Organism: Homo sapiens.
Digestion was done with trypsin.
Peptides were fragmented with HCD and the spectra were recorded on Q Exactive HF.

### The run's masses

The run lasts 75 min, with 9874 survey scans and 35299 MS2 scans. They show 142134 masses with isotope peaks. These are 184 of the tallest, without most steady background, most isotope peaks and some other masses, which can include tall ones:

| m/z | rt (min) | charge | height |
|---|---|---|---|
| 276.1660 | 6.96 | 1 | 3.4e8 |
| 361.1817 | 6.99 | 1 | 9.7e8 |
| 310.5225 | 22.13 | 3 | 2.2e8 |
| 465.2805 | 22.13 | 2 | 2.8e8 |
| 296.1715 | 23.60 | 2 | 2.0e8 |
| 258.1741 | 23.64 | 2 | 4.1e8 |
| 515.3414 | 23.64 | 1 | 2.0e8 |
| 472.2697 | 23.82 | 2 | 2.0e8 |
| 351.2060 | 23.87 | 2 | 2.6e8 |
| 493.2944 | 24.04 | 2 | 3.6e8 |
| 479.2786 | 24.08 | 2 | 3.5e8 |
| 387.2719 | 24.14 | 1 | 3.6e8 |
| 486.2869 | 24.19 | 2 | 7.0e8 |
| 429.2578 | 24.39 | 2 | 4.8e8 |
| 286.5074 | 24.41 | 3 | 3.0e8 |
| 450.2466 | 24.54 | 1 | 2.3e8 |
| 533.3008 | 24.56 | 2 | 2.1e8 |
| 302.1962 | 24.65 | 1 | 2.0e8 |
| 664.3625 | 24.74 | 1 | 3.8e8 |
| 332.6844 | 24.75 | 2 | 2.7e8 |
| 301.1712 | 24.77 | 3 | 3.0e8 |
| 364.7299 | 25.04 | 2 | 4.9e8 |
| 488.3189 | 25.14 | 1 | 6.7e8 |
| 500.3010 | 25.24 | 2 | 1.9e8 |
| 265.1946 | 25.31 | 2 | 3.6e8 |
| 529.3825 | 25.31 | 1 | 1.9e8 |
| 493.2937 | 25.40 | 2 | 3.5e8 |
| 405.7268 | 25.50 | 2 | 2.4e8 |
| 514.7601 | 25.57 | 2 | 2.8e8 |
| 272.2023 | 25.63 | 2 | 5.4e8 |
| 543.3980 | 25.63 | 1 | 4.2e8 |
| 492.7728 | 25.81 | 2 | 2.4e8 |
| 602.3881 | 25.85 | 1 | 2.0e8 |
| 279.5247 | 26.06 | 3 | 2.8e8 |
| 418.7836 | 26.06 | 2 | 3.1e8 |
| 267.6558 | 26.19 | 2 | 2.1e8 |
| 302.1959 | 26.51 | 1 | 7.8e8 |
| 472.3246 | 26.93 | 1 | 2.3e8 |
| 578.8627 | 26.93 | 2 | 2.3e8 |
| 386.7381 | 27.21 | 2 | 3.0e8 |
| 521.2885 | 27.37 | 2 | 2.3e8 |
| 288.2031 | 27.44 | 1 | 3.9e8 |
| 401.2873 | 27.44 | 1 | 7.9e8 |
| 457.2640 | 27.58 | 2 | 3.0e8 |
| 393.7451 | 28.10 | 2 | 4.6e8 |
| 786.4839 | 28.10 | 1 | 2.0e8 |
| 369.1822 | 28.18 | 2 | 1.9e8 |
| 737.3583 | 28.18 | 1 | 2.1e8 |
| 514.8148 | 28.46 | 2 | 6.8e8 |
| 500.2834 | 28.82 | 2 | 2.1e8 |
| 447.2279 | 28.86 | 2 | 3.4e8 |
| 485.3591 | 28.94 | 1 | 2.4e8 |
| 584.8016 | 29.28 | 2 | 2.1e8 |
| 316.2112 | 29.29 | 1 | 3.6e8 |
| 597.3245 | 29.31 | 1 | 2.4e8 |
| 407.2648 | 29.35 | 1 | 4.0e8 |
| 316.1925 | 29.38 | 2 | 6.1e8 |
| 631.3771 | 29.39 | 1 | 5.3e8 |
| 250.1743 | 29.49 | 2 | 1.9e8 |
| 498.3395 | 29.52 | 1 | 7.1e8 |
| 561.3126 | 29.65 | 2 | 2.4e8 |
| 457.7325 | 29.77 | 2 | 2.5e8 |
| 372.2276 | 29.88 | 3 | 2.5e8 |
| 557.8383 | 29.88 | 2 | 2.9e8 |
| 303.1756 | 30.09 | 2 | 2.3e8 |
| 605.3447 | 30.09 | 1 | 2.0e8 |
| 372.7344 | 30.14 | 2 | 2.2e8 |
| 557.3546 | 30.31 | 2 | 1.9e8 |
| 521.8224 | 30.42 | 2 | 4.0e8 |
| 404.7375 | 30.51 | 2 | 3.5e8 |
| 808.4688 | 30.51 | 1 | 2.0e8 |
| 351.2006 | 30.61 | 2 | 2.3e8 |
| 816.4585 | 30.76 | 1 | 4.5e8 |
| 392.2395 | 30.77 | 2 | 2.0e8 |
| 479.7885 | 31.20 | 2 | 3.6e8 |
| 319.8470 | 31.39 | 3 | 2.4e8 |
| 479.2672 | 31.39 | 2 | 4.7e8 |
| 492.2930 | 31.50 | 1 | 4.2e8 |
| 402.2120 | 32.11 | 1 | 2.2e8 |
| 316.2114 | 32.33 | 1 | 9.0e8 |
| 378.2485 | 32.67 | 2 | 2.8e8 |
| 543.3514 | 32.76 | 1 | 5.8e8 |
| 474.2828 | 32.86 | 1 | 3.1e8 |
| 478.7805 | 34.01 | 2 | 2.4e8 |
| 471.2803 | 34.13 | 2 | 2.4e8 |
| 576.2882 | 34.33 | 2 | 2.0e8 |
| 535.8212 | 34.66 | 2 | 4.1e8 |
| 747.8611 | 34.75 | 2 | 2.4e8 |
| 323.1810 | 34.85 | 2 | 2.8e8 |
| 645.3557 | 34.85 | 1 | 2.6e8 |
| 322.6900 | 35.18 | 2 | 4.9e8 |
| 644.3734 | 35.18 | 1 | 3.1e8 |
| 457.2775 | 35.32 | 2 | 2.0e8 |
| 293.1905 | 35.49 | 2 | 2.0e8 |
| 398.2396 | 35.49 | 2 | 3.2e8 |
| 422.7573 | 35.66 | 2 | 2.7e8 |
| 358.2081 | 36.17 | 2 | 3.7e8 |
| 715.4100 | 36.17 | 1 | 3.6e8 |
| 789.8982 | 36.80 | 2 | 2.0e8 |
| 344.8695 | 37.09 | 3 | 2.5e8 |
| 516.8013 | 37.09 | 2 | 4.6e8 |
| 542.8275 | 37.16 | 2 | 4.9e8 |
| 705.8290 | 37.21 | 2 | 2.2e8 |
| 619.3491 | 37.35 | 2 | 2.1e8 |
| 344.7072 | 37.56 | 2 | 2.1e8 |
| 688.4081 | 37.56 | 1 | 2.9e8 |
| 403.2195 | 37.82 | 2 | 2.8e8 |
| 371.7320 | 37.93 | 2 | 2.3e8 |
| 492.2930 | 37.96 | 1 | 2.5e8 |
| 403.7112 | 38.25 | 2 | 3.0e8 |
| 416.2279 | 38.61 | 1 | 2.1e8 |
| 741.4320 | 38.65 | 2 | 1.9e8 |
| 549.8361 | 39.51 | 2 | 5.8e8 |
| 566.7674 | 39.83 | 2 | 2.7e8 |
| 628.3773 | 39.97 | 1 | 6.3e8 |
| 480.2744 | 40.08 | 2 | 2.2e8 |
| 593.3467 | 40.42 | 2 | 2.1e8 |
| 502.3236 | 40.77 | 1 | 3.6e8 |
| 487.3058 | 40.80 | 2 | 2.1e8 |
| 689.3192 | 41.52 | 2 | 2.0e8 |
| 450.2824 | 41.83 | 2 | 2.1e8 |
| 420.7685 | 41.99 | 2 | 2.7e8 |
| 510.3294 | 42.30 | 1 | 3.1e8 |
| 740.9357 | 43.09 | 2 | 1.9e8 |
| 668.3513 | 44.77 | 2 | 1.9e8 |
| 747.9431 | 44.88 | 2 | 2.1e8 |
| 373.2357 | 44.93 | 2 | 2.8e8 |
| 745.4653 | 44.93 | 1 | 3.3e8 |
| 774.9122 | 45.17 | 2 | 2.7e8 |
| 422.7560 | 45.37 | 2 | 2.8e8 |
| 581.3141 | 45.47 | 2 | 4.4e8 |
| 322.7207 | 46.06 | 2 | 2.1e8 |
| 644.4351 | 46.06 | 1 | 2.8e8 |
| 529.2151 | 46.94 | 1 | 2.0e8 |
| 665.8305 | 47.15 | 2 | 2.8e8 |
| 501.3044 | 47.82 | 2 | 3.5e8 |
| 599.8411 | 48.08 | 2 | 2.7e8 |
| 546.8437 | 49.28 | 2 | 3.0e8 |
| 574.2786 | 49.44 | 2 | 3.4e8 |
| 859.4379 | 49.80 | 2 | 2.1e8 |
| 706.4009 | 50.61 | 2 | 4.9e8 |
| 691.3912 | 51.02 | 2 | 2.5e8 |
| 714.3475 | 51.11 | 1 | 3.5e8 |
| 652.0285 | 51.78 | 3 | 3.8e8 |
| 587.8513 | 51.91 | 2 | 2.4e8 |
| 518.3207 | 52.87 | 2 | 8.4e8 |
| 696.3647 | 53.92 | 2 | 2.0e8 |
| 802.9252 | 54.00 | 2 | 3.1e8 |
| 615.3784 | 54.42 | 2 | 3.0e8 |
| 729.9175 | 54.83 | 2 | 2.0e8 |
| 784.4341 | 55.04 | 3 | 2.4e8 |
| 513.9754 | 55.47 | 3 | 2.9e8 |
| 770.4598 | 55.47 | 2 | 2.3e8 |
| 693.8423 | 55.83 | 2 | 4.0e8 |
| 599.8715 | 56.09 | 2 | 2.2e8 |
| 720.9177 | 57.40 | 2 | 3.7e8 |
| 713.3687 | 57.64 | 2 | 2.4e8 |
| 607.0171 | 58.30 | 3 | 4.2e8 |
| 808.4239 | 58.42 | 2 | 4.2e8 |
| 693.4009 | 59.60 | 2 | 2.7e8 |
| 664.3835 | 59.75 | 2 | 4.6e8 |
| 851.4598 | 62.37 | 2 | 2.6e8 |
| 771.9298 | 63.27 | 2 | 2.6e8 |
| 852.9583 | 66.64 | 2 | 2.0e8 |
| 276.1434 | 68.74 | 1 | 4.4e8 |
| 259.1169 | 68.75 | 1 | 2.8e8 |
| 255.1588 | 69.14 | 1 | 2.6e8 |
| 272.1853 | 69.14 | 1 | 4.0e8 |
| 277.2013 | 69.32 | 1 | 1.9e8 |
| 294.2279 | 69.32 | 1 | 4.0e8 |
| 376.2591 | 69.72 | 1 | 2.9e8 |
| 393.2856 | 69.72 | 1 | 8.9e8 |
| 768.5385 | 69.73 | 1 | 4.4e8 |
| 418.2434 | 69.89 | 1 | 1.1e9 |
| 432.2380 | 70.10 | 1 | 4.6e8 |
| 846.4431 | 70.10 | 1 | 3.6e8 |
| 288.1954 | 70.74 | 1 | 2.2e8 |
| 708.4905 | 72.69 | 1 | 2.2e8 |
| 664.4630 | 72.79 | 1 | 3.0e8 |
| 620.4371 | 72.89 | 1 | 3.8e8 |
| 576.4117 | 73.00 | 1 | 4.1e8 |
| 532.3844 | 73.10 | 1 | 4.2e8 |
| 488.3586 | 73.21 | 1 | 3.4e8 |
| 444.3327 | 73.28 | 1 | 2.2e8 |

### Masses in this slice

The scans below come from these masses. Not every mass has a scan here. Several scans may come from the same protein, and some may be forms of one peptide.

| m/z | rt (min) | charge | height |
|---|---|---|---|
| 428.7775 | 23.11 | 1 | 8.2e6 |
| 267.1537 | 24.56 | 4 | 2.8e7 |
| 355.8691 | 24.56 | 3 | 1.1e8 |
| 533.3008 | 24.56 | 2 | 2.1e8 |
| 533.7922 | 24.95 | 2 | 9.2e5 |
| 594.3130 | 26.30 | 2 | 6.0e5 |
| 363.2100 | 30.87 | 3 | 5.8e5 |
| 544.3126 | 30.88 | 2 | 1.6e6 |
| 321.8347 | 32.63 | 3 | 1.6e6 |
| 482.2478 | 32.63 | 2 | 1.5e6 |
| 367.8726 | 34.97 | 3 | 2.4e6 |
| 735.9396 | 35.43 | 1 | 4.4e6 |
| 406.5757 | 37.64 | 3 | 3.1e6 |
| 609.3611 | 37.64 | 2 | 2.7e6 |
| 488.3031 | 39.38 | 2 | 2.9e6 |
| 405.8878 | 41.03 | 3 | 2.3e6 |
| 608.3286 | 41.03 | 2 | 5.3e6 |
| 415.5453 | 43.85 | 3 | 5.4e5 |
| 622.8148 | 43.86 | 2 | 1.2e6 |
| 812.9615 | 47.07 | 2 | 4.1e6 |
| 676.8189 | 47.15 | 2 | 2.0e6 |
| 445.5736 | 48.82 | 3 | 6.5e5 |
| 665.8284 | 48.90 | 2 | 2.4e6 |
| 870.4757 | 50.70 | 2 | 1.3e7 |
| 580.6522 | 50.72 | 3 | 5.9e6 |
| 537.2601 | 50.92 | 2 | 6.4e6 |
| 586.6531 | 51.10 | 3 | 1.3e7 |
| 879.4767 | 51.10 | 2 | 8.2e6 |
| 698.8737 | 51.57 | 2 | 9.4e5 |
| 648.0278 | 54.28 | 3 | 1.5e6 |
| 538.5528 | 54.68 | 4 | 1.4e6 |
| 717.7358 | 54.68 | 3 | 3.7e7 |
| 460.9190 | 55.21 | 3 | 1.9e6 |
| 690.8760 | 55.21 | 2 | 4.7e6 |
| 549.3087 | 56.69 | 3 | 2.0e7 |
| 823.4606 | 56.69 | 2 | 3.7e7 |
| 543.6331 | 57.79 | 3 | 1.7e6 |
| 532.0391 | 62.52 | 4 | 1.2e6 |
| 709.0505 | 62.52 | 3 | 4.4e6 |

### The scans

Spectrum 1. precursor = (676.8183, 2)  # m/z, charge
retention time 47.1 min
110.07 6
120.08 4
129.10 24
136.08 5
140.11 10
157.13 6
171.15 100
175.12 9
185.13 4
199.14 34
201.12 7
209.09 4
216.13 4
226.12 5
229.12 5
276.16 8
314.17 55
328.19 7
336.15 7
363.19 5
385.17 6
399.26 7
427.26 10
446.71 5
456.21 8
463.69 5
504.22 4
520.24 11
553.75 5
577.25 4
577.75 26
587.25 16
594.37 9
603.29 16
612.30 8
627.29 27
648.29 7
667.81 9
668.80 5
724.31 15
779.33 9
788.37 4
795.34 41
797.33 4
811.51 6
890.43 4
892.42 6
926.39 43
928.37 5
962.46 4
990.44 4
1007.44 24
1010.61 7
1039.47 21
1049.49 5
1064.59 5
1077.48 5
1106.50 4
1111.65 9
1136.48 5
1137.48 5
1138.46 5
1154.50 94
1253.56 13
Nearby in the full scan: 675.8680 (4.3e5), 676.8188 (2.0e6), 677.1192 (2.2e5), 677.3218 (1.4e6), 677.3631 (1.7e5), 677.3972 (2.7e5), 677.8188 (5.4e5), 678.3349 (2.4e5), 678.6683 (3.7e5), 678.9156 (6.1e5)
What each peak is: no ion series assigned
Possible identities: no reliable match

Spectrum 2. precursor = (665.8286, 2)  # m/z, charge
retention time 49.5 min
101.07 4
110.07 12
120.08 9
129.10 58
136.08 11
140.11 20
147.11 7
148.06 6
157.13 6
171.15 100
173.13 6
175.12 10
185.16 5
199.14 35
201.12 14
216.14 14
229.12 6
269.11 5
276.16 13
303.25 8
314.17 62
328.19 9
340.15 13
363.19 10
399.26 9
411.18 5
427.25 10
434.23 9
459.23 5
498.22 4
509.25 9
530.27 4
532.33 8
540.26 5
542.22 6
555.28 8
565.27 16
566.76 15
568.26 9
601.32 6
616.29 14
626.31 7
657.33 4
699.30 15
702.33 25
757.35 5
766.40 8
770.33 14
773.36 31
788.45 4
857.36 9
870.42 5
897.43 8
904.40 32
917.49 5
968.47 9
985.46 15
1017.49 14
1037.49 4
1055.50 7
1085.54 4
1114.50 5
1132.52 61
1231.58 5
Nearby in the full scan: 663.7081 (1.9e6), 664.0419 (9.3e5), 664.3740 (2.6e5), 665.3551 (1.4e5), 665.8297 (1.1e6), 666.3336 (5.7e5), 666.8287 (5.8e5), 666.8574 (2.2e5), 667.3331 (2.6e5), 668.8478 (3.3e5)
What each peak is: 110.07 -> H immonium; 148.06 -> y1; 171.15 -> a2; 199.14 -> b2; 201.12 -> int. DL-CO; 216.14 -> int. SK; 229.12 -> int. DL; 269.11 -> int. HM; 276.16 -> y2; 314.17 -> b3; 328.19 -> int. VDL; 340.15 -> int. MAH; 363.19 -> y3; 399.26 -> a4; 411.18 -> int. AHMA; 427.25 -> b4; 434.23 -> y4; 459.23 -> int. VDLM; 509.25 -> y9++; 565.27 -> y5; 566.76 -> y10++; 616.29 -> y11++; 702.33 -> y6; 773.36 -> y7; 897.43 -> b8; 904.40 -> y8; 968.47 -> b9; 1017.49 -> y9; 1037.49 -> b10-H2O; 1055.50 -> b10; 1114.50 -> y10-H2O; 1132.52 -> y10; 1231.58 -> y11
Possible identities:
1. VVDLMAHMASKE: very strong, 99%

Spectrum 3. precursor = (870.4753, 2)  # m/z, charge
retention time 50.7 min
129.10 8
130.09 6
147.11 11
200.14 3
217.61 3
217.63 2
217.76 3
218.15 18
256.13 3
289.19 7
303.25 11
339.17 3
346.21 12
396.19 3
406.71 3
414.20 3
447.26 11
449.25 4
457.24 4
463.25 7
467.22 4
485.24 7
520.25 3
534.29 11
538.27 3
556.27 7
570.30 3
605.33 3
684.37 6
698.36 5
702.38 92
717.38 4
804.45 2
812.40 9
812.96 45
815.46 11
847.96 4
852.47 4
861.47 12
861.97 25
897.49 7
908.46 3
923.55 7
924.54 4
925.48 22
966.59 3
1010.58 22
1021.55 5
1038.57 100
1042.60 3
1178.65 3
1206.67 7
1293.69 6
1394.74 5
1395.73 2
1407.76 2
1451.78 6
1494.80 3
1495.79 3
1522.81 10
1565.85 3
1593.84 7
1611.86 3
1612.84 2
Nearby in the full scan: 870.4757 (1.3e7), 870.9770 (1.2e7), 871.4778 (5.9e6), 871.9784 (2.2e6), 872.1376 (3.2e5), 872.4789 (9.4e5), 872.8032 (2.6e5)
What each peak is: 129.10 -> y1-H2O; 130.09 -> y1-NH3; 147.11 -> y1; 200.14 -> y2-H2O; 218.15 -> y2; 256.13 -> int. PAS; 289.19 -> y3; 346.21 -> y4; 414.20 -> int. PASTG; 447.26 -> y5; 463.25 -> b9++; 485.24 -> int. PASTGA; 534.29 -> y6; 570.30 -> b6; 605.33 -> y7; 684.37 -> y8-H2O; 698.36 -> b7; 702.38 -> y8; 717.38 -> b15-H2O++; 804.45 -> y17-NH3++; 812.40 -> b8; 812.96 -> y17++; 815.46 -> y9; 861.47 -> parent-H2O++; 861.97 -> parent-NH3++; 897.49 -> a9; 908.46 -> b9-NH3; 925.48 -> b9; 1010.58 -> a10; 1021.55 -> b10-NH3; 1038.57 -> b10; 1042.60 -> y11; 1206.67 -> b12; 1293.69 -> b13; 1394.74 -> b14; 1451.78 -> b15; 1522.81 -> b16; 1565.85 -> a17; 1593.84 -> b17
Possible identities:
1. DGRGALQNIIPASTGAAK: very strong, 99%

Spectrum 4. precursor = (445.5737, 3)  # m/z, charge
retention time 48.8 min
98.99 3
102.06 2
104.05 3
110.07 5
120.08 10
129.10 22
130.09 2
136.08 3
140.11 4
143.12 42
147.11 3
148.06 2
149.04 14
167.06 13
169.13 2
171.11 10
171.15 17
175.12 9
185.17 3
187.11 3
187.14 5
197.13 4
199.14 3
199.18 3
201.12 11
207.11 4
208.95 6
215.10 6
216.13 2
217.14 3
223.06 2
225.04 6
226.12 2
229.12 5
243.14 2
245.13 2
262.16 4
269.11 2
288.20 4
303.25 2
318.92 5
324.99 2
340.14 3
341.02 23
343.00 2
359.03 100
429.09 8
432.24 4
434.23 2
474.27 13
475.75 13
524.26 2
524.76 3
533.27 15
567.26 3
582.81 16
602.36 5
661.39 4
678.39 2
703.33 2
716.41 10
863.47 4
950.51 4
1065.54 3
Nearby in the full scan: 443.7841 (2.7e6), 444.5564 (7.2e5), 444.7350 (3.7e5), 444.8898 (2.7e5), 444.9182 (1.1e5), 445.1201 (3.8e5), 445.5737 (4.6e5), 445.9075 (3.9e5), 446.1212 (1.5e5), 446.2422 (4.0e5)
What each peak is: 102.06 -> E immonium; 120.08 -> F immonium; 143.12 -> a2; 171.11 -> b2; 175.12 -> y1; 432.24 -> y7++; 474.27 -> y4; 475.75 -> y8++; 524.26 -> y9-H2O++; 524.76 -> y9-NH3++; 533.27 -> y9++; 582.81 -> y10++; 602.36 -> y5; 716.41 -> y6; 863.47 -> y7; 950.51 -> y8; 1065.54 -> y9
Possible identities:
1. GLVDSFNKGLER: very strong, 98%

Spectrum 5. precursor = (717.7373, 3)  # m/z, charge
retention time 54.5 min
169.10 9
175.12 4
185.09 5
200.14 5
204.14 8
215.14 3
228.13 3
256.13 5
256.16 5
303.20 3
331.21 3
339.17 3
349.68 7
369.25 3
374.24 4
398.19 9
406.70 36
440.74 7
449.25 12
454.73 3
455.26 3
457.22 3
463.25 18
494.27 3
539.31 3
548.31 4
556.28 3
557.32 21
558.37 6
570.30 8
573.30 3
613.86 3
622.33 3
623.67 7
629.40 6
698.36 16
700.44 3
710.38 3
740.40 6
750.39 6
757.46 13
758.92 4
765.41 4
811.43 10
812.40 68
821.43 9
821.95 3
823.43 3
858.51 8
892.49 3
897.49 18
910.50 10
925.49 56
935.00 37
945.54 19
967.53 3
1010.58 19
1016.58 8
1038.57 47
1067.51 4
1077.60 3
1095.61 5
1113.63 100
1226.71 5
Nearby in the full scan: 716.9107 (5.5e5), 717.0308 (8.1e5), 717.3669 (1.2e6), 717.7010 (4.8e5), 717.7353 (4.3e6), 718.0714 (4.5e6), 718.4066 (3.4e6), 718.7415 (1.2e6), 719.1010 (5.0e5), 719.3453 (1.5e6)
Compared with scan 3, this peptide measures about 411.25 Da heavier. Shared peaks include scan 3's b6, b7, b8, b9, b9++ and b10. Shifted by that mass: scan 3's y2 to 629.40 (y6 here), y3 to 700.44 (y7 here), y4 to 757.46 (y8 here), y5 to 858.51 (y9 here), y6 to 945.54 (y10 here).
What each peak is: 169.10 -> int. PA; 200.14 -> int. NI-CO; 204.14 -> y2; 228.13 -> int. NI; 256.13 -> int. PAS; 303.20 -> y3; 349.68 -> b7++; 374.24 -> y4; 398.19 -> b8-NH3++; 406.70 -> b8++; 454.73 -> b9-NH3++; 457.22 -> b5; 463.25 -> b9++; 548.31 -> y12-H2O++; 557.32 -> y12++; 570.30 -> b6; 613.86 -> y13++; 629.40 -> y6; 698.36 -> b7; 700.44 -> y7; 757.46 -> y8; 812.40 -> b8; 858.51 -> y9; 897.49 -> a9; 925.49 -> b9; 945.54 -> y10; 1010.58 -> a10; 1016.58 -> y11; 1038.57 -> b10; 1095.61 -> y12-H2O; 1113.63 -> y12; 1226.71 -> y13
Possible identities:
1. DGRGALQNIIPASTGAAK[+56.0262]AVGK: strong, 90%

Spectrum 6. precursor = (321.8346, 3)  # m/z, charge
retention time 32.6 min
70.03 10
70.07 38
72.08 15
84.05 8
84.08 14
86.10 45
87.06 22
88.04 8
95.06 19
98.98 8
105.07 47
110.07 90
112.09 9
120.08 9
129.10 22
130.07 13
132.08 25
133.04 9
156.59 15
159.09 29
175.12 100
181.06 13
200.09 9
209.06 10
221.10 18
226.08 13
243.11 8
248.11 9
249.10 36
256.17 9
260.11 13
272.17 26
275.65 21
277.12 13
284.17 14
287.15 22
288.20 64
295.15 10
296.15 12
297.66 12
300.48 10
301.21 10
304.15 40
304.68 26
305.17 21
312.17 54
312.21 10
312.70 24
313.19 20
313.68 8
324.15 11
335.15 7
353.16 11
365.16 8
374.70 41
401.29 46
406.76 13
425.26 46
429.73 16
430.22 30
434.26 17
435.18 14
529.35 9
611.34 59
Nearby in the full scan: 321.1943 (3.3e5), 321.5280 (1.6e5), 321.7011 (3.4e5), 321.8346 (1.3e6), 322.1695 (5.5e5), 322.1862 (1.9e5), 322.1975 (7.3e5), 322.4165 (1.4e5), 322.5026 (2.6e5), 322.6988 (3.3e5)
What each peak is: 84.05 -> Q-NH3 immonium; 86.10 -> L/I immonium; 110.07 -> H immonium; 112.09 -> R-NH3 immonium; 156.59 -> y2++; 159.09 -> W immonium; 175.12 -> y1; 295.15 -> y2-NH3; 297.66 -> y4-NH3++; 335.15 -> b3-H2O; 353.16 -> b3; 374.70 -> y5++; 425.26 -> y3; 430.22 -> y6-NH3++; 611.34 -> y4
Possible identities:
1. SQHWLHR: very strong, 99%

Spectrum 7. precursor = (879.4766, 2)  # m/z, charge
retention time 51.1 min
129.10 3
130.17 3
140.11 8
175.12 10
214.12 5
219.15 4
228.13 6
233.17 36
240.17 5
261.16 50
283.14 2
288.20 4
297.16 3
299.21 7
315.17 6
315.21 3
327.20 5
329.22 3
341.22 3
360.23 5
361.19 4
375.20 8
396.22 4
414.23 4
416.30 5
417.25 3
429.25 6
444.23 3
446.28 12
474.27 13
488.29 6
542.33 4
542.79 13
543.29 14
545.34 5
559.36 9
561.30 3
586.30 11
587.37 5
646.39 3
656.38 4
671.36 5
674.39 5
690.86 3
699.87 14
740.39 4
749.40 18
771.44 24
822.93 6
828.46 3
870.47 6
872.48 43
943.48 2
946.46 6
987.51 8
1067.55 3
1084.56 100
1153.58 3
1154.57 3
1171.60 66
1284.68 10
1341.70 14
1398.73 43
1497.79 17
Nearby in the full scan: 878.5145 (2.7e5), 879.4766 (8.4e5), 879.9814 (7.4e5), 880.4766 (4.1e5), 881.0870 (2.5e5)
What each peak is: 175.12 -> y1; 214.12 -> int. VGG; 228.13 -> int. GGL; 233.17 -> a2; 261.16 -> b2; 288.20 -> y2; 315.17 -> int. GGLS; 327.20 -> int. VGGL; 360.23 -> b3; 361.19 -> int. FVGG; 416.30 -> y3; 417.25 -> b4; 446.28 -> a5; 474.27 -> b5; 542.79 -> y9++; 543.29 -> y9++ 13C; 545.34 -> y4; 586.30 -> y10++; 646.39 -> a7; 656.38 -> b7-H2O; 671.36 -> y12++; 674.39 -> b7; 690.86 -> y13-H2O++; 699.87 -> y13++; 740.39 -> y14-H2O++; 749.40 -> y14++; 771.44 -> b8; 822.93 -> y15++; 870.47 -> parent-H2O++; 872.48 -> y7; 987.51 -> b10; 1067.55 -> y9-NH3; 1084.56 -> b11; 1153.58 -> y10-H2O; 1154.57 -> y10-NH3; 1171.60 -> y10; 1284.68 -> y11; 1341.70 -> y12; 1398.73 -> y13; 1497.79 -> y14
Possible identities:
1. IFVGGLSPDTPEEKIR: very strong, 99%

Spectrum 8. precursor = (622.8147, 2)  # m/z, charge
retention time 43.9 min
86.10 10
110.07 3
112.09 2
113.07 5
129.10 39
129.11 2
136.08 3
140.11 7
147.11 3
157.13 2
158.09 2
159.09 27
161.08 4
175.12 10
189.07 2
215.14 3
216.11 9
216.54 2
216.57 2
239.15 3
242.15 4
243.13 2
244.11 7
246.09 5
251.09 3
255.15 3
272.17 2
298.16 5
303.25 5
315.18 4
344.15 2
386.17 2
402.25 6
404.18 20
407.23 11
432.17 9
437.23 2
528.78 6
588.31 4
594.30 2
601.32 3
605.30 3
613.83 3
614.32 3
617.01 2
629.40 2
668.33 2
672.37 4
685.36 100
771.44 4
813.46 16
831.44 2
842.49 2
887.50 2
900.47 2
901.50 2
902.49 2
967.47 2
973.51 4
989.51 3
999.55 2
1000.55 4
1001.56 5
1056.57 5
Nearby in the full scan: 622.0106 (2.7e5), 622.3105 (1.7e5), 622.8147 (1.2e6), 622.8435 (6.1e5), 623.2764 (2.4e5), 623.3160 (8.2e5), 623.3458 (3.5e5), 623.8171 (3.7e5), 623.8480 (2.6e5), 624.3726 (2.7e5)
What each peak is: 86.10 -> L/I immonium; 112.09 -> R-NH3 immonium; 129.11 -> R immonium; 158.09 -> y1-NH3; 159.09 -> W immonium; 161.08 -> a2; 175.12 -> y1; 189.07 -> b2; 216.11 -> int. GW-CO; 244.11 -> int. GW; 246.09 -> b3; 315.18 -> int. WK; 402.25 -> y4; 404.18 -> a4; 407.23 -> y8++; 432.17 -> b4; 528.78 -> y10++; 588.31 -> y6; 668.33 -> y7-NH3; 685.36 -> y7; 813.46 -> y8; 999.55 -> y9; 1056.57 -> y10
Possible identities:
1. GMGWKPGEGIGR: very strong, 99%

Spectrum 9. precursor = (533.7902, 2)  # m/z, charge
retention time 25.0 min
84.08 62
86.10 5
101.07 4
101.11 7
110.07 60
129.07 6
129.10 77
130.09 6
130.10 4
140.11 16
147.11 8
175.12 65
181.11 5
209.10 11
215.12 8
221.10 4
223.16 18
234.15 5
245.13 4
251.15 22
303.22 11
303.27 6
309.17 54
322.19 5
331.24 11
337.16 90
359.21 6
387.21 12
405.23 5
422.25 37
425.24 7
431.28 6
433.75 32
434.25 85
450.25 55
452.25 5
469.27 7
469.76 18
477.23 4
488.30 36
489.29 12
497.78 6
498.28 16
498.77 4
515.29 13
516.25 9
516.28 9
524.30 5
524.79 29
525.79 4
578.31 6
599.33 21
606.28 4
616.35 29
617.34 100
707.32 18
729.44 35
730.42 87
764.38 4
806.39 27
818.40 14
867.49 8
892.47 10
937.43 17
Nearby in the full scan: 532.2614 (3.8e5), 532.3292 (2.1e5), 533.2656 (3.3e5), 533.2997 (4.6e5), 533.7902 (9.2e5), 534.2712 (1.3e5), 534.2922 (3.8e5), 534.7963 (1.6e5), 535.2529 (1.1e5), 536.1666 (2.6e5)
What each peak is: 84.08 -> K-NH3 immonium; 86.10 -> L/I immonium; 101.07 -> a2; 101.11 -> K immonium; 110.07 -> H immonium; 129.07 -> b2; 175.12 -> y1; 181.11 -> int. AH-CO; 209.10 -> int. AH; 223.16 -> int. HL-CO; 251.15 -> int. HL; 309.17 -> a4; 322.19 -> int. AHL; 337.16 -> b4; 422.25 -> a5; 431.28 -> y4; 434.25 -> y8++; 450.25 -> b5; 469.76 -> y9++; 488.30 -> y5; 524.79 -> parent-H2O++; 617.34 -> y6; 730.42 -> y7; 764.38 -> b9; 867.49 -> y8; 892.47 -> b10
Possible identities:
1. AGAHLQ[+0.9840]GGAKR: very strong, 99%

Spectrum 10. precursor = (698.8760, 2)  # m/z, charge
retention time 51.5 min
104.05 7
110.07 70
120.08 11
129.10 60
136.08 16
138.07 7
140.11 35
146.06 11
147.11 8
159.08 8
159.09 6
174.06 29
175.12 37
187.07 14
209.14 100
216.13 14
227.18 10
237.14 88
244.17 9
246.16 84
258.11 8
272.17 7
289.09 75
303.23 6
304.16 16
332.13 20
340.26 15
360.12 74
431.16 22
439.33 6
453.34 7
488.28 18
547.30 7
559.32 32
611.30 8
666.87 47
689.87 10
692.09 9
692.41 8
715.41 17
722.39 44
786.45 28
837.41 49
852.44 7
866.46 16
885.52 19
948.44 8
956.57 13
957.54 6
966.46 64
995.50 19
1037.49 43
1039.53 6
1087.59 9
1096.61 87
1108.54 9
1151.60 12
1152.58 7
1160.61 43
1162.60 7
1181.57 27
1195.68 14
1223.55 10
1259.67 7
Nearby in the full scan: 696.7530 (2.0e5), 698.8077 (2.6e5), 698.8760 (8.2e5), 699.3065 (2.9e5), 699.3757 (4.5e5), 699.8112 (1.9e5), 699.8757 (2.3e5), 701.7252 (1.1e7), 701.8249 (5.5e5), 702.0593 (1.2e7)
What each peak is: 104.05 -> M immonium; 110.07 -> H immonium; 175.12 -> y1; 209.14 -> a2; 237.14 -> b2; 246.16 -> y2; 258.11 -> int. ADA; 547.30 -> b6-CH4SO; 611.30 -> b6; 666.87 -> parent-CH4SO++; 689.87 -> parent-H2O++; 715.41 -> y7; 786.45 -> y8; 852.44 -> b9; 885.52 -> y9; 956.57 -> y10; 1087.59 -> b12-CH4SO; 1096.61 -> y12-CH4SO; 1151.60 -> b12; 1160.61 -> y12; 1195.68 -> y13-CH4SO; 1259.67 -> y13
Possible identities:
1. HVGM[+15.9949]AVAGLLADAR: strong, 90%

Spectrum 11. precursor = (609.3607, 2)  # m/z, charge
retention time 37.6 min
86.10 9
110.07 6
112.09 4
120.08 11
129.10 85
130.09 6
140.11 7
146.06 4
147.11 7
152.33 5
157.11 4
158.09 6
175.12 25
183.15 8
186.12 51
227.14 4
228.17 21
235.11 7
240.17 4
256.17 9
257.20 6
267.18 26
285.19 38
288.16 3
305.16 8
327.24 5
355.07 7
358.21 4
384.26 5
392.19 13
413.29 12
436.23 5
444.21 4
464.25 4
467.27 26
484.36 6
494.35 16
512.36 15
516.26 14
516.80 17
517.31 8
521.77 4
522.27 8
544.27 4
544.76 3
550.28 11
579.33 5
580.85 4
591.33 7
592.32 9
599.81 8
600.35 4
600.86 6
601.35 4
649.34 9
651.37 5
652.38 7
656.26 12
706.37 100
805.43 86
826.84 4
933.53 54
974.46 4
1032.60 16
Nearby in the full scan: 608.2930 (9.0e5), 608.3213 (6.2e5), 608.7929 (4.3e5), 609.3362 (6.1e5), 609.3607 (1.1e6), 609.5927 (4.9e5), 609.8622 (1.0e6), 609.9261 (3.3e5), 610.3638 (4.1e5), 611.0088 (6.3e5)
What each peak is: 112.09 -> R-NH3 immonium; 120.08 -> F immonium; 157.11 -> y1-H2O; 158.09 -> y1-NH3; 175.12 -> y1; 186.12 -> b2; 228.17 -> int. KV; 256.17 -> int. VGV; 257.20 -> a3; 267.18 -> b3-H2O; 285.19 -> b3; 327.24 -> int. VKV; 384.26 -> int. VKVG; 413.29 -> b4; 436.23 -> y4; 467.27 -> y9++; 484.36 -> a5; 494.35 -> b5-H2O; 512.36 -> b5; 516.80 -> y10++; 550.28 -> y5; 580.85 -> y11++; 649.34 -> y6; 706.37 -> y7; 805.43 -> y8; 933.53 -> y9; 1032.60 -> y10
Possible identities:
1. GKVKVGVNGFGR: very strong, 99%

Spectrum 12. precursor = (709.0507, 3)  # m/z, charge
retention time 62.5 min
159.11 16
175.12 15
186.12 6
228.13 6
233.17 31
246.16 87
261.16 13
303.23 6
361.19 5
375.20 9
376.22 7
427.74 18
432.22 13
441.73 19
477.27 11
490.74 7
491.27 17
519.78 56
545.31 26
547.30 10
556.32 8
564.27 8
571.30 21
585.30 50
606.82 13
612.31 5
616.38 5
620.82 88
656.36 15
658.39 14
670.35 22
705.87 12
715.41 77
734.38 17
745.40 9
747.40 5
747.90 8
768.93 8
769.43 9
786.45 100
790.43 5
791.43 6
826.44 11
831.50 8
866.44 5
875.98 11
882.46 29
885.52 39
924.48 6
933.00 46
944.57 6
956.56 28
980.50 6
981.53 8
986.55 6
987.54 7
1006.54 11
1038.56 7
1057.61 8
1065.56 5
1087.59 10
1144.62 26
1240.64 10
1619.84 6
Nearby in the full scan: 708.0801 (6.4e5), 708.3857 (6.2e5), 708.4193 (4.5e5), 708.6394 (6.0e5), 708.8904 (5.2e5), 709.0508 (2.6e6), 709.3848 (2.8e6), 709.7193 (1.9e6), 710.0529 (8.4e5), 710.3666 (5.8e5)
Against scan 10, the neutral mass is about 728.39 Da heavier. Recurring here: that scan's y1, y2, y7, y8, y9 and y10.
What each peak is: 175.12 -> y1; 228.13 -> int. VAG; 233.17 -> a2; 246.16 -> y2; 261.16 -> b2; 361.19 -> y3; 375.20 -> b3; 432.22 -> y4; 441.73 -> b7++; 491.27 -> b8++; 519.78 -> b9++; 545.31 -> y5; 585.30 -> b10++; 612.31 -> b11-NH3++; 620.82 -> b11++; 658.39 -> y6; 670.35 -> b12++; 705.87 -> b13++; 715.41 -> y7; 734.38 -> b14++; 745.40 -> b6; 768.93 -> y15++; 769.43 -> y8-NH3; 786.45 -> y8; 826.44 -> y16++; 875.98 -> y17++; 882.46 -> b7; 885.52 -> y9; 924.48 -> y18-NH3++; 933.00 -> y18++; 956.56 -> y10; 981.53 -> b8; 1006.54 -> y19++; 1038.56 -> b9; 1087.59 -> y11; 1144.62 -> y12; 1240.64 -> b11
Possible identities:
1. LFNVDRHVGMAVAGLLADAR: very strong, 99%

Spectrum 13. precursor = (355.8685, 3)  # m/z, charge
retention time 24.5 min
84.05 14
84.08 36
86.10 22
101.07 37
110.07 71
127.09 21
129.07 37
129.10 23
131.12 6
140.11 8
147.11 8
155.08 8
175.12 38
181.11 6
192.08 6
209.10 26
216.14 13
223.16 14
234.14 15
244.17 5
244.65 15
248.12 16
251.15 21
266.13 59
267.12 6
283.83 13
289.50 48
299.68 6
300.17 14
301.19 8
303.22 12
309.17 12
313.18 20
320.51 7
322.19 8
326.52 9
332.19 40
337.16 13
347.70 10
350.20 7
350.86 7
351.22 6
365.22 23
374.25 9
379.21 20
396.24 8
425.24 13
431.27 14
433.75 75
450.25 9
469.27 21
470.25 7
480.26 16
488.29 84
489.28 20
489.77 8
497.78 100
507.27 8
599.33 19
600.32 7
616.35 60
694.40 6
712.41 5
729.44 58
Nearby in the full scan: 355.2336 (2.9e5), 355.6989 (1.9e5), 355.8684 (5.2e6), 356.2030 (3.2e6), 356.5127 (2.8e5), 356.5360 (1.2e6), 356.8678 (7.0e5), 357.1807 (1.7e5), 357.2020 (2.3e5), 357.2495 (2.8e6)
Compared with scan 9, this peptide measures about 0.98 Da lighter. The peaks in common include that scan's b2, b4, b5, y1, y4 and y5. Moved by the same mass, divided by the ion's charge: that scan's y6 to 616.35, y7 to 729.44, y8++ to 433.75, y9++ to 469.27.
What each peak is: 84.05 -> Q-NH3 immonium; 84.08 -> K-NH3 immonium; 86.10 -> L/I immonium; 101.07 -> a2; 110.07 -> H immonium; 129.07 -> b2; 175.12 -> y1; 181.11 -> int. AH-CO; 209.10 -> int. AH; 216.14 -> y4++; 223.16 -> int. HL-CO; 244.65 -> y5++; 251.15 -> int. HL; 266.13 -> int. GAH; 289.50 -> y8+++; 300.17 -> y6-NH3++; 303.22 -> y2; 309.17 -> a4; 313.18 -> y9+++; 322.19 -> int. AHL; 332.19 -> y10+++; 337.16 -> b4; 350.20 -> parent-NH3+++; 365.22 -> y7++; 374.25 -> y3; 379.21 -> int. HLQ; 425.24 -> y8-NH3++; 431.27 -> y4; 433.75 -> y8++; 450.25 -> b5; 469.27 -> y9++; 488.29 -> y5; 497.78 -> y10++; 599.33 -> y6-NH3; 616.35 -> y6; 712.41 -> y7-NH3; 729.44 -> y7
Possible identities:
1. AGAHLQGGAKR: very strong, 99%

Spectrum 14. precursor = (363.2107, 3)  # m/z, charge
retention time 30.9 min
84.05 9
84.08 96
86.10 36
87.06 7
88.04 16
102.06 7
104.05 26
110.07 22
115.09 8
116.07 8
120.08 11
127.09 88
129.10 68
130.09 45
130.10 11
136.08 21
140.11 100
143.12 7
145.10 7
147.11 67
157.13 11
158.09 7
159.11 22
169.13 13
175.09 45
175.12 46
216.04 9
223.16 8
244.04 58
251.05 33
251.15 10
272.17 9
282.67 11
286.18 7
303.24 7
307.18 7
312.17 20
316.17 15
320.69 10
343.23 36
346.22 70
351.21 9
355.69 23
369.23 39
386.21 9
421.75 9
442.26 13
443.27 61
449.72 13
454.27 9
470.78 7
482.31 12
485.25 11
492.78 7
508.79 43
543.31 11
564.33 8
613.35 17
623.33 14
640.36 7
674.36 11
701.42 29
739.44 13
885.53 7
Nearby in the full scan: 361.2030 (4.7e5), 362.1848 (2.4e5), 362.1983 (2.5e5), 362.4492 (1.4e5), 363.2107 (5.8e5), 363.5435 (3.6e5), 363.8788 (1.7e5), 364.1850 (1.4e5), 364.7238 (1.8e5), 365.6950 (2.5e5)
What each peak is: 84.05 -> E-H2O immonium; 84.08 -> K-NH3 immonium; 102.06 -> E immonium; 104.05 -> M immonium; 129.10 -> y1-H2O; 130.09 -> y1-NH3; 147.11 -> y1; 175.09 -> a2; 343.23 -> y3; 351.21 -> y6++; 443.27 -> y7++; 454.27 -> y4-H2O; 508.79 -> y8++; 543.31 -> int. K[+56.0262]TKE; 701.42 -> y6; 885.53 -> y7
Possible identities:
1. AMK[+56.0262]TKEPVK: strong, 85%
2. AMKTK[+56.0262]EPVK: very weak, 5%

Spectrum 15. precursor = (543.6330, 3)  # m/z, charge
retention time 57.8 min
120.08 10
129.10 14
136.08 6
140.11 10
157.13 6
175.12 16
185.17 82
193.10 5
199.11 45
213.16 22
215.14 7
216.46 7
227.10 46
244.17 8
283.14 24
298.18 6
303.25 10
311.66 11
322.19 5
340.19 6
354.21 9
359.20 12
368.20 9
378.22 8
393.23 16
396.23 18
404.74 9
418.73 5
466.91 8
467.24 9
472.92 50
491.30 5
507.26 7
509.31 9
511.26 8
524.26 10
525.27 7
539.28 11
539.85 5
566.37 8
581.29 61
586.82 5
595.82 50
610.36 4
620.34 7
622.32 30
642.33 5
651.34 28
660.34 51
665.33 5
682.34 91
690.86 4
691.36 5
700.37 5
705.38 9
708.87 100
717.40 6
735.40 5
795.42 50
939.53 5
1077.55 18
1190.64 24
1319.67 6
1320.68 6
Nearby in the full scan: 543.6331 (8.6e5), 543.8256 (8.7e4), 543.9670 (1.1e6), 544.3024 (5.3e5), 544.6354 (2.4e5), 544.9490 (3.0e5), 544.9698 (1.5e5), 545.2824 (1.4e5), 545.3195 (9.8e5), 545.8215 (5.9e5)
What each peak is: 120.08 -> F immonium; 175.12 -> y1; 185.17 -> a2; 199.11 -> int. PE-CO; 213.16 -> b2; 215.14 -> int. LT; 227.10 -> int. PE; 283.14 -> int. N[-17.0265]GK; 322.19 -> y2; 340.19 -> int. IPE; 393.23 -> y3; 396.23 -> int. LN[-17.0265]GK; 472.92 -> y13+++; 524.26 -> y4; 539.28 -> y10++; 581.29 -> y5; 586.82 -> y11-H2O++; 595.82 -> y11++; 622.32 -> int. PELN[-17.0265]GK; 651.34 -> y12-H2O++; 660.34 -> y12++; 682.34 -> y6; 708.87 -> y13++; 795.42 -> y7; 1077.55 -> y10; 1190.64 -> y11; 1319.67 -> y12; 1320.68 -> y12 13C
Possible identities:
1. VIPELN[-17.0265]GKLTGMAFR: moderate, 75%
2. anything else: very weak, 25%

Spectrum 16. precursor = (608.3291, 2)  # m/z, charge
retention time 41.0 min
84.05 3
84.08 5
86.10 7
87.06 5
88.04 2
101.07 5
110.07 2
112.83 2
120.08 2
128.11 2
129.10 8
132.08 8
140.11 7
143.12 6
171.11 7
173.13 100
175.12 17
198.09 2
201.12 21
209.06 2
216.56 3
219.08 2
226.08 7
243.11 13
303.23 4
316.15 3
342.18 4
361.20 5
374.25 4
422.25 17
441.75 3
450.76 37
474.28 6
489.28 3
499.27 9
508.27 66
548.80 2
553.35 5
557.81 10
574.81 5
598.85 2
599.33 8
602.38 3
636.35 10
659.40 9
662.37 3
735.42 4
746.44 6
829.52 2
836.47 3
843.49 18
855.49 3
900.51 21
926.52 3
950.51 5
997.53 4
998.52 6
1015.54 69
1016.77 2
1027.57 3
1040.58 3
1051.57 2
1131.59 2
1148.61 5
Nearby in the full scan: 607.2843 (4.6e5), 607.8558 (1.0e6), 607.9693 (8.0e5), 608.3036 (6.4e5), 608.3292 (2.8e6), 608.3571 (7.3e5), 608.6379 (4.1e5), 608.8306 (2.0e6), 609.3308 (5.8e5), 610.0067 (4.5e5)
What each peak is: 84.08 -> K-NH3 immonium; 86.10 -> L/I immonium; 88.04 -> D immonium; 173.13 -> a2; 175.12 -> y1; 201.12 -> b2; 316.15 -> b3; 361.20 -> y2; 422.25 -> y7++; 441.75 -> y8-H2O++; 450.76 -> y8++; 474.28 -> y3; 499.27 -> y9-H2O++; 508.27 -> y9++; 548.80 -> y10-H2O++; 557.81 -> y10++; 599.33 -> parent-H2O++; 602.38 -> y4; 659.40 -> y5; 746.44 -> y6; 843.49 -> y7; 900.51 -> y8; 997.53 -> y9-H2O; 1015.54 -> y9
Possible identities:
1. TVDGPSGKLWR: very strong, 99%

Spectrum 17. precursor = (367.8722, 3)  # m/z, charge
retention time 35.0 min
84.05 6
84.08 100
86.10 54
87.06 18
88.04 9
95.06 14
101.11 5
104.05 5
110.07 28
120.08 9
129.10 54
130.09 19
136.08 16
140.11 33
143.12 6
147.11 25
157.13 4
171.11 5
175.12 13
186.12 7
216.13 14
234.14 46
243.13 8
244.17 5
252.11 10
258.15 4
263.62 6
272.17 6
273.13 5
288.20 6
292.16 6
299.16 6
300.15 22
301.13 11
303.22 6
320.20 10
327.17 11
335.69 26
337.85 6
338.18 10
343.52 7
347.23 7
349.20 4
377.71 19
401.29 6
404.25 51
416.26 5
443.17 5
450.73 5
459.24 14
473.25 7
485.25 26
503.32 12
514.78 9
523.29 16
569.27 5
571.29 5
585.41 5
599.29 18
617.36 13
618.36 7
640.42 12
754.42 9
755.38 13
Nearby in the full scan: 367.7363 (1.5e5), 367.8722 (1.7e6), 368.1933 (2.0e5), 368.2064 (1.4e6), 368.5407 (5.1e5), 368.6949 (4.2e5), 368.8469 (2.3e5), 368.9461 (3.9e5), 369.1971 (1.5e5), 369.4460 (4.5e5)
What each peak is: 84.08 -> K-NH3 immonium; 86.10 -> L/I immonium; 87.06 -> N immonium; 101.11 -> K immonium; 110.07 -> H immonium; 129.10 -> y1-H2O; 130.09 -> y1-NH3; 136.08 -> Y immonium; 143.12 -> int. GL-CO; 147.11 -> y1; 157.13 -> a1; 171.11 -> int. GL; 216.13 -> y2-H2O; 234.14 -> y2; 243.13 -> b3++; 252.11 -> int. HN; 258.15 -> int. GLS; 273.13 -> int. YH-CO; 300.15 -> b4++; 301.13 -> int. YH; 320.20 -> a2; 347.23 -> y3; 377.71 -> y7++; 404.25 -> y4; 450.73 -> y8-NH3++; 459.24 -> y8++; 485.25 -> b3; 503.32 -> y5; 599.29 -> b4; 617.36 -> y6; 754.42 -> y7; 755.38 -> b6
Possible identities:
1. K[+56.0262]YHNVGLSK: weak, 60%
2. [+56.0262]-KYHNVGLSK: very weak, 30%

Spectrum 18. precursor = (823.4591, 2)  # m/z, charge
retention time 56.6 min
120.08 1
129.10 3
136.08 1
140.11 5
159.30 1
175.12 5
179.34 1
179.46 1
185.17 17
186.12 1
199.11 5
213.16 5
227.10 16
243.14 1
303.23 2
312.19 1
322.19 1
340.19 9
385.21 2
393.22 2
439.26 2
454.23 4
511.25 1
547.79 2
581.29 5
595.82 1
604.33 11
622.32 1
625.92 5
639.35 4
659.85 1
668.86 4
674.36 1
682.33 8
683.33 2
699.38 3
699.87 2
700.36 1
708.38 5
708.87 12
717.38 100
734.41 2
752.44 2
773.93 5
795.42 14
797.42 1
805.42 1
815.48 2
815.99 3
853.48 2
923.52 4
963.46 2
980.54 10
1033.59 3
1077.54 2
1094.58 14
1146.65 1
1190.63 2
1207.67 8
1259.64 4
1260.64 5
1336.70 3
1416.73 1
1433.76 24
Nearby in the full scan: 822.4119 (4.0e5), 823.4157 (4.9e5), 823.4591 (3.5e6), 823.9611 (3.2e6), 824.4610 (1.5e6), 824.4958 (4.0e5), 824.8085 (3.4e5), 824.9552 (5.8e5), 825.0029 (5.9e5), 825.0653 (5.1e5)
What each peak is: 120.08 -> F immonium; 175.12 -> y1; 185.17 -> a2; 186.12 -> int. GK; 199.11 -> int. PE-CO; 213.16 -> b2; 227.10 -> int. PE; 243.14 -> int. EL; 322.19 -> y2; 340.19 -> int. IPE; 393.22 -> y3; 439.26 -> b4; 454.23 -> int. PELN; 511.25 -> int. PELNG; 547.79 -> y10++; 581.29 -> y5; 595.82 -> y11-NH3++; 604.33 -> y11++; 639.35 -> int. PELNGK; 659.85 -> y12-H2O++; 668.86 -> y12++; 682.33 -> y6; 708.38 -> y13-H2O++; 708.87 -> y13-NH3++; 717.38 -> y13++; 773.93 -> y14++; 795.42 -> y7; 923.52 -> y8; 980.54 -> y9; 1077.54 -> y10-NH3; 1094.58 -> y10; 1207.67 -> y11; 1336.70 -> y12; 1416.73 -> y13-NH3; 1433.76 -> y13
Possible identities:
1. VIPELNGKLTGMAFR: very strong, 99%

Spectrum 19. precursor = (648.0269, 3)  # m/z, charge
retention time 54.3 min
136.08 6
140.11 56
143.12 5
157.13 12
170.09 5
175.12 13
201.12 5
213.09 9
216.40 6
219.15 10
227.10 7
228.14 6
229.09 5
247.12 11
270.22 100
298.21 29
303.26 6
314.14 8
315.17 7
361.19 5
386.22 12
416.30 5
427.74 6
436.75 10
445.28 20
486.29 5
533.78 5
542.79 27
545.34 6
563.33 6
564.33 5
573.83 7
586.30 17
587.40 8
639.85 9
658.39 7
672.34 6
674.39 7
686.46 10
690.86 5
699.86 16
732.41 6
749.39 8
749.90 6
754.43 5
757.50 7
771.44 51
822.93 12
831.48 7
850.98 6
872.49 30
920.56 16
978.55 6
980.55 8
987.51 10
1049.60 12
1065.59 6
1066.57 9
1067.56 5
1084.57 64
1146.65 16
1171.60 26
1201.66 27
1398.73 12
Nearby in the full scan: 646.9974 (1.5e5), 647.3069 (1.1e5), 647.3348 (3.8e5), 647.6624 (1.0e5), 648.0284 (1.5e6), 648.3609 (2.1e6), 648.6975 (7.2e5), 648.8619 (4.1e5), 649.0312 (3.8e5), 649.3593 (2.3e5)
Against scan 7, the neutral mass is about 184.12 Da heavier. Recurring here: that scan's y4, y7, y9++, y10, y10++, y13, y13++ and y15++. Shifted by that mass: scan 7's b2 to 445.28 (b3 here), b5 to 658.39 (b6 here).
What each peak is: 157.13 -> a1; 175.12 -> y1; 201.12 -> int. LS; 213.09 -> int. PD; 227.10 -> int. PE; 228.14 -> int. GGL; 270.22 -> a2; 298.21 -> b2; 314.14 -> int. PDT; 361.19 -> int. FVGG; 386.22 -> y6++; 416.30 -> y3; 427.74 -> y7-H2O++; 436.75 -> y7++; 445.28 -> b3; 533.78 -> y9-H2O++; 542.79 -> y9++; 545.34 -> y4; 586.30 -> y10++; 658.39 -> b6; 674.39 -> y5; 690.86 -> b13-NH3++; 699.86 -> y13++; 771.44 -> y6; 822.93 -> y15++; 872.49 -> y7; 987.51 -> y8; 1084.57 -> y9; 1171.60 -> y10; 1398.73 -> y13
Possible identities:
1. K[+56.0262]IFVGGLSPDTPEEKIR: strong, 85%
2. anything else: very weak, 15%

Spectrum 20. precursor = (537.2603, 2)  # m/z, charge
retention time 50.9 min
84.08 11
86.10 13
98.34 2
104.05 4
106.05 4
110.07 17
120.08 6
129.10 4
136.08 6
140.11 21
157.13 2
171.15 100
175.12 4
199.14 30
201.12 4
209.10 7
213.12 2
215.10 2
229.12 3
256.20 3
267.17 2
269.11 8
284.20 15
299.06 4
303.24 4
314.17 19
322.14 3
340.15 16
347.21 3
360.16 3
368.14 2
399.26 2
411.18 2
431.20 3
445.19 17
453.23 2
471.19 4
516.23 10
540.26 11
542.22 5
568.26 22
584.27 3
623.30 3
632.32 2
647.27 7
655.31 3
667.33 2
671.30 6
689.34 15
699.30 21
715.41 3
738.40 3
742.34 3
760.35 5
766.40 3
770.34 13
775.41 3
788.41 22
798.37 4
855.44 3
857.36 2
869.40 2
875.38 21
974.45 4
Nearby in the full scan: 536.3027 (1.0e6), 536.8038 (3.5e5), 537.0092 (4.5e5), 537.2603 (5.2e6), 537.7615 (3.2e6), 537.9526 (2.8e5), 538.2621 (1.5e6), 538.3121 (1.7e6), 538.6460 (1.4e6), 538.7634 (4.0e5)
Compared with scan 2, this peptide measures about 257.14 Da lighter. The peaks in common include scan 2's b2 and b3. Moved by the same mass: scan 2's y3 to 106.05 (y1 here), y6 to 445.19 (y4 here), y7 to 516.23 (y5 here), y8 to 647.27 (y6 here), y9 to 760.35 (y7 here).
What each peak is: 86.10 -> L/I immonium; 104.05 -> M immonium; 106.05 -> y1; 110.07 -> H immonium; 171.15 -> a2; 199.14 -> b2; 201.12 -> int. DL-CO; 209.10 -> int. AH; 215.10 -> int. VD; 229.12 -> int. DL; 269.11 -> int. HM; 314.17 -> b3; 340.15 -> int. MAH; 360.16 -> int. DLM; 411.18 -> int. AHMA; 431.20 -> int. DLMA; 445.19 -> y4; 453.23 -> int. LMAH; 471.19 -> int. MAHM; 516.23 -> y5; 647.27 -> y6; 738.40 -> a7; 742.34 -> y7-H2O; 760.35 -> y7; 766.40 -> b7; 857.36 -> y8-H2O; 875.38 -> y8; 974.45 -> y9
Possible identities:
1. VVDLMAHMAS: very strong, 99%

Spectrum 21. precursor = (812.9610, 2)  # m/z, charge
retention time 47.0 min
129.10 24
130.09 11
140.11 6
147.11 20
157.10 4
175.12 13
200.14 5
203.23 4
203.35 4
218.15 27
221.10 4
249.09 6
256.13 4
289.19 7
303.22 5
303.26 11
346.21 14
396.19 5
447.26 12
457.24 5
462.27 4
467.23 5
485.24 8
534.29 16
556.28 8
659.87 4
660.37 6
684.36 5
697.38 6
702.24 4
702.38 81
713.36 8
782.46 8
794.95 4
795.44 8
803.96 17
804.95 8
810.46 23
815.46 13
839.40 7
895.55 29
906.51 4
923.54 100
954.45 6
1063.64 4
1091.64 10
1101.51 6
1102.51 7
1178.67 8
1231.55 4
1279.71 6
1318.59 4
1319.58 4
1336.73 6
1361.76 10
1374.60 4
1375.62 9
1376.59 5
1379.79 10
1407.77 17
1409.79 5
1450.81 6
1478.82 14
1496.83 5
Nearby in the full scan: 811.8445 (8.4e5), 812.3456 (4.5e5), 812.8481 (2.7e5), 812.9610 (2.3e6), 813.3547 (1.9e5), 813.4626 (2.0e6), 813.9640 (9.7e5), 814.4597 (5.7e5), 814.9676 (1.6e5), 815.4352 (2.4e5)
Relative to scan 3, the neutral mass is about 115.03 Da lighter. Recurring here: that scan's y1, y2, y3, y4, y5, y6, y8 and y9. Moved by the same mass: that scan's b8 to 697.38 (b7 here), b9 to 810.46 (b8 here), b10 to 923.54 (b9 here), b12 to 1091.64 (b11 here), b13 to 1178.67 (b12 here).
What each peak is: 129.10 -> y1-H2O; 130.09 -> y1-NH3; 147.11 -> y1; 200.14 -> y2-H2O; 218.15 -> y2; 256.13 -> int. PAS; 289.19 -> y3; 346.21 -> y4; 447.26 -> y5; 462.27 -> b9++; 485.24 -> int. PASTGA; 534.29 -> y6; 659.87 -> b14-H2O++; 660.37 -> b14-NH3++; 684.36 -> y8-H2O; 697.38 -> b7; 702.38 -> y8; 782.46 -> a8; 803.96 -> parent-H2O++; 810.46 -> b8; 815.46 -> y9; 895.55 -> a9; 906.51 -> b9-NH3; 923.54 -> b9; 1063.64 -> a11; 1091.64 -> b11; 1178.67 -> b12; 1279.71 -> b13; 1336.73 -> b14; 1407.77 -> b15; 1450.81 -> a16; 1478.82 -> b16
Possible identities:
1. GRGALQNIIPASTGAAK: very strong, 99%

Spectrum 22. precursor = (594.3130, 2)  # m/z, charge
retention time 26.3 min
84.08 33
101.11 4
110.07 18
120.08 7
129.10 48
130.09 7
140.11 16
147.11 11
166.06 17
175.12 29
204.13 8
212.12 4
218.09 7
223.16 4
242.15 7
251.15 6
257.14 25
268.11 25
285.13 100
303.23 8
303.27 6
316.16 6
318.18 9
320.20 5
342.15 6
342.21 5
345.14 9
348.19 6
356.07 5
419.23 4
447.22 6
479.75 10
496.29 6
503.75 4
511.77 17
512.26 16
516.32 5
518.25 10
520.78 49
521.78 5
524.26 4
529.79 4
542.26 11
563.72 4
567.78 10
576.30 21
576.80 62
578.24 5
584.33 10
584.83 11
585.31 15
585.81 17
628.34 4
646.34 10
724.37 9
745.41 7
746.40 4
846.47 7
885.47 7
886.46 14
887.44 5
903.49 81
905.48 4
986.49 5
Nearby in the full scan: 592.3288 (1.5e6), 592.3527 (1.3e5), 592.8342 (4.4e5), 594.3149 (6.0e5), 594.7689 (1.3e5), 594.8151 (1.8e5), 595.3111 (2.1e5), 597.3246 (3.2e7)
What each peak is: 84.08 -> K-NH3 immonium; 101.11 -> K immonium; 110.07 -> H immonium; 120.08 -> F immonium; 129.10 -> y1-H2O; 130.09 -> y1-NH3; 147.11 -> y1; 204.13 -> y2; 257.14 -> a2; 285.13 -> b2; 318.18 -> y3; 342.15 -> b3; 447.22 -> y4; 511.77 -> y10-H2O++; 512.26 -> b10-H2O++; 518.25 -> y5; 520.78 -> y10++; 524.26 -> b5-H2O; 585.31 -> parent-H2O++; 585.81 -> parent-NH3++; 628.34 -> y6-H2O; 646.34 -> y6; 724.37 -> b7-NH3; 745.41 -> y7; 846.47 -> y8; 885.47 -> y9-H2O; 886.46 -> y9-NH3; 903.49 -> y9
Possible identities:
1. FHGTVKAENGK: very strong, 99%

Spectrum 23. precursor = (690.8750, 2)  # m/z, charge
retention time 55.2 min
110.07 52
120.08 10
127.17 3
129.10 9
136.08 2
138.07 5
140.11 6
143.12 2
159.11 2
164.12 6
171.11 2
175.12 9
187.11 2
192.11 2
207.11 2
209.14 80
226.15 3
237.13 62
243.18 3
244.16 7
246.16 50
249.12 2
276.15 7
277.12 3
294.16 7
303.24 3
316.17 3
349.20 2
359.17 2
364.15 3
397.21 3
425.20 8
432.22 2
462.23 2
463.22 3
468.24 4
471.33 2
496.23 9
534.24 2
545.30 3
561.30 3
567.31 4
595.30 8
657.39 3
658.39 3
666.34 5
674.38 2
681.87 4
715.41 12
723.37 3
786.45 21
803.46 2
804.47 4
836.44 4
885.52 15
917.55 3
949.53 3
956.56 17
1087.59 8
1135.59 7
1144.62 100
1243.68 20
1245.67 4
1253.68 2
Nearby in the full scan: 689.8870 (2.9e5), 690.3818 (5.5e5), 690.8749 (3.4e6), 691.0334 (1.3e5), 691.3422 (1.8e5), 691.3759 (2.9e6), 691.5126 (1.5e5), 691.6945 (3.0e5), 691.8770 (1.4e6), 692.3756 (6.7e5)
Compared with scan 10, this peptide measures about 16.00 Da lighter. Recurring here: scan 10's b2, y1, y2, y7, y8, y9 and y10. Shifted by that mass: that scan's b6 to 595.30, b12 to 1135.59, y12 to 1144.62, y13 to 1243.68.
What each peak is: 110.07 -> H immonium; 143.12 -> int. AV-CO; 171.11 -> int. AV; 175.12 -> y1; 209.14 -> a2; 237.13 -> b2; 246.16 -> y2; 276.15 -> b3-H2O; 294.16 -> b3; 359.17 -> int. VGMA; 425.20 -> b4; 432.22 -> y4; 468.24 -> a5; 496.23 -> b5; 545.30 -> y5; 567.31 -> a6; 595.30 -> b6; 658.39 -> y6; 666.34 -> b7; 681.87 -> parent-H2O++; 715.41 -> y7; 723.37 -> b8; 786.45 -> y8; 885.52 -> y9; 949.53 -> b10; 956.56 -> y10; 1087.59 -> y11; 1135.59 -> b12; 1144.62 -> y12; 1243.68 -> y13
Possible identities:
1. HVGMAVAGLLADAR: very strong, 99%

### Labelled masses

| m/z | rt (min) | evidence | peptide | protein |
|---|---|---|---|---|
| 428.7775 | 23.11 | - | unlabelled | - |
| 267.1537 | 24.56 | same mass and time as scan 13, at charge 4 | AGAHLQGGAKR | GAPDH |
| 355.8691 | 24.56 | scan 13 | AGAHLQGGAKR | GAPDH |
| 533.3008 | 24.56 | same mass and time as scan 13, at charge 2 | AGAHLQGGAKR | GAPDH |
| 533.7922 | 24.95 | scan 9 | AGAHLQ[+0.9840]GGAKR | GAPDH |
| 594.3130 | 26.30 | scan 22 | FHGTVKAENGK | GAPDH |
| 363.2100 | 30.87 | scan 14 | AMK[+56.0262]TKEPVK (site uncertain) | HNRNPD |
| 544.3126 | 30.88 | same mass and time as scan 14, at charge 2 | AMK[+56.0262]TKEPVK (site uncertain) | HNRNPD |
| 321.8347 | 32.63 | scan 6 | SQHWLHR | GPKOW |
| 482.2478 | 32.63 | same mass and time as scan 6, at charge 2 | SQHWLHR | GPKOW |
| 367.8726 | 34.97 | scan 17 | K[+56.0262]YHNVGLSK (site uncertain) | HNRNPD |
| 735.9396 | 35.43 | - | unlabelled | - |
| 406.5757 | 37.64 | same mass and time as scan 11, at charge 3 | GKVKVGVNGFGR | GAPDH |
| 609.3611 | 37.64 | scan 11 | GKVKVGVNGFGR | GAPDH |
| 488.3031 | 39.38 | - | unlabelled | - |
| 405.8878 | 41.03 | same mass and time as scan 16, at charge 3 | TVDGPSGKLWR | GAPDH |
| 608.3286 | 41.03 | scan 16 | TVDGPSGKLWR | GAPDH |
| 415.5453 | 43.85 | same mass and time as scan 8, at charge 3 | GMGWKPGEGIGR | GPKOW |
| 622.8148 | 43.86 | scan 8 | GMGWKPGEGIGR | GPKOW |
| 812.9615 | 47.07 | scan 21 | GRGALQNIIPASTGAAK | GAPDH |
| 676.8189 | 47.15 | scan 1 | unlabelled | - |
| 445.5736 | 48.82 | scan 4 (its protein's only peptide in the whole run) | GLVDSFNKGLER | CRELD1 (rests on one peptide) |
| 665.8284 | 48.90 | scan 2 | VVDLMAHMASKE | GAPDH |
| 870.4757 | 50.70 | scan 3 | DGRGALQNIIPASTGAAK | GAPDH |
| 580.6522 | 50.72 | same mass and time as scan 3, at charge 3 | DGRGALQNIIPASTGAAK | GAPDH |
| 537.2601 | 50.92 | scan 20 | VVDLMAHMAS | GAPDH |
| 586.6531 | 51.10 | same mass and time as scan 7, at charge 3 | IFVGGLSPDTPEEKIR | HNRNPD |
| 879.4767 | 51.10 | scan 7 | IFVGGLSPDTPEEKIR | HNRNPD |
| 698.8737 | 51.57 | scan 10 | HVGM[+15.9949]AVAGLLADAR | PSMA3 |
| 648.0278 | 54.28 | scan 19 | K[+56.0262]IFVGGLSPDTPEEKIR | HNRNPD |
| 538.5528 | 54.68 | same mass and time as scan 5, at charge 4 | DGRGALQNIIPASTGAAK[+56.0262]AVGK | GAPDH |
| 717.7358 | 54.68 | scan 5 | DGRGALQNIIPASTGAAK[+56.0262]AVGK | GAPDH |
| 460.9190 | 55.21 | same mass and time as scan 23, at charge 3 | HVGMAVAGLLADAR | PSMA3 |
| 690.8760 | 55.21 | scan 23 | HVGMAVAGLLADAR | PSMA3 |
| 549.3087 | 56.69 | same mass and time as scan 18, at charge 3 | VIPELNGKLTGMAFR | GAPDH |
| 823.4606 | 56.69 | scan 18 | VIPELNGKLTGMAFR | GAPDH |
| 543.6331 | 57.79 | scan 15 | VIPELN[-17.0265]GKLTGMAFR (uncertain) | GAPDH, if the peptide is right |
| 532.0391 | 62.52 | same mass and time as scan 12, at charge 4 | LFNVDRHVGMAVAGLLADAR | PSMA3 |
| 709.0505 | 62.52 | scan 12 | LFNVDRHVGMAVAGLLADAR | PSMA3 |

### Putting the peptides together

- Scans 2, 3, 5, 9, 11, 13, 16, 18, 20, 21 and 22: 10 peptides of Glyceraldehyde-3-phosphate dehydrogenase (GAPDH, P04406). These scans cover residues 2-13, 56-66, 108-118, 187-234 and 324-335 of its 335 residues. Scan 15 may belong here too.
- Scans 6 and 8: 2 peptides of G-patch domain and KOW motifs-containing protein (GPKOW, Q92917). These scans cover residues 174-185 and 354-360 of its 476 residues.
- Scans 7, 14, 17 and 19: 4 peptides of Heterogeneous nuclear ribonucleoprotein D0 (HNRNPD, Q14103). These scans cover residues 174-199 and 243-251 of its 355 residues.
- Scans 10, 12 and 23: 2 peptides of Proteasome subunit alpha type-3 (PSMA3, P25788). These scans cover residues 67-86 of its 255 residues.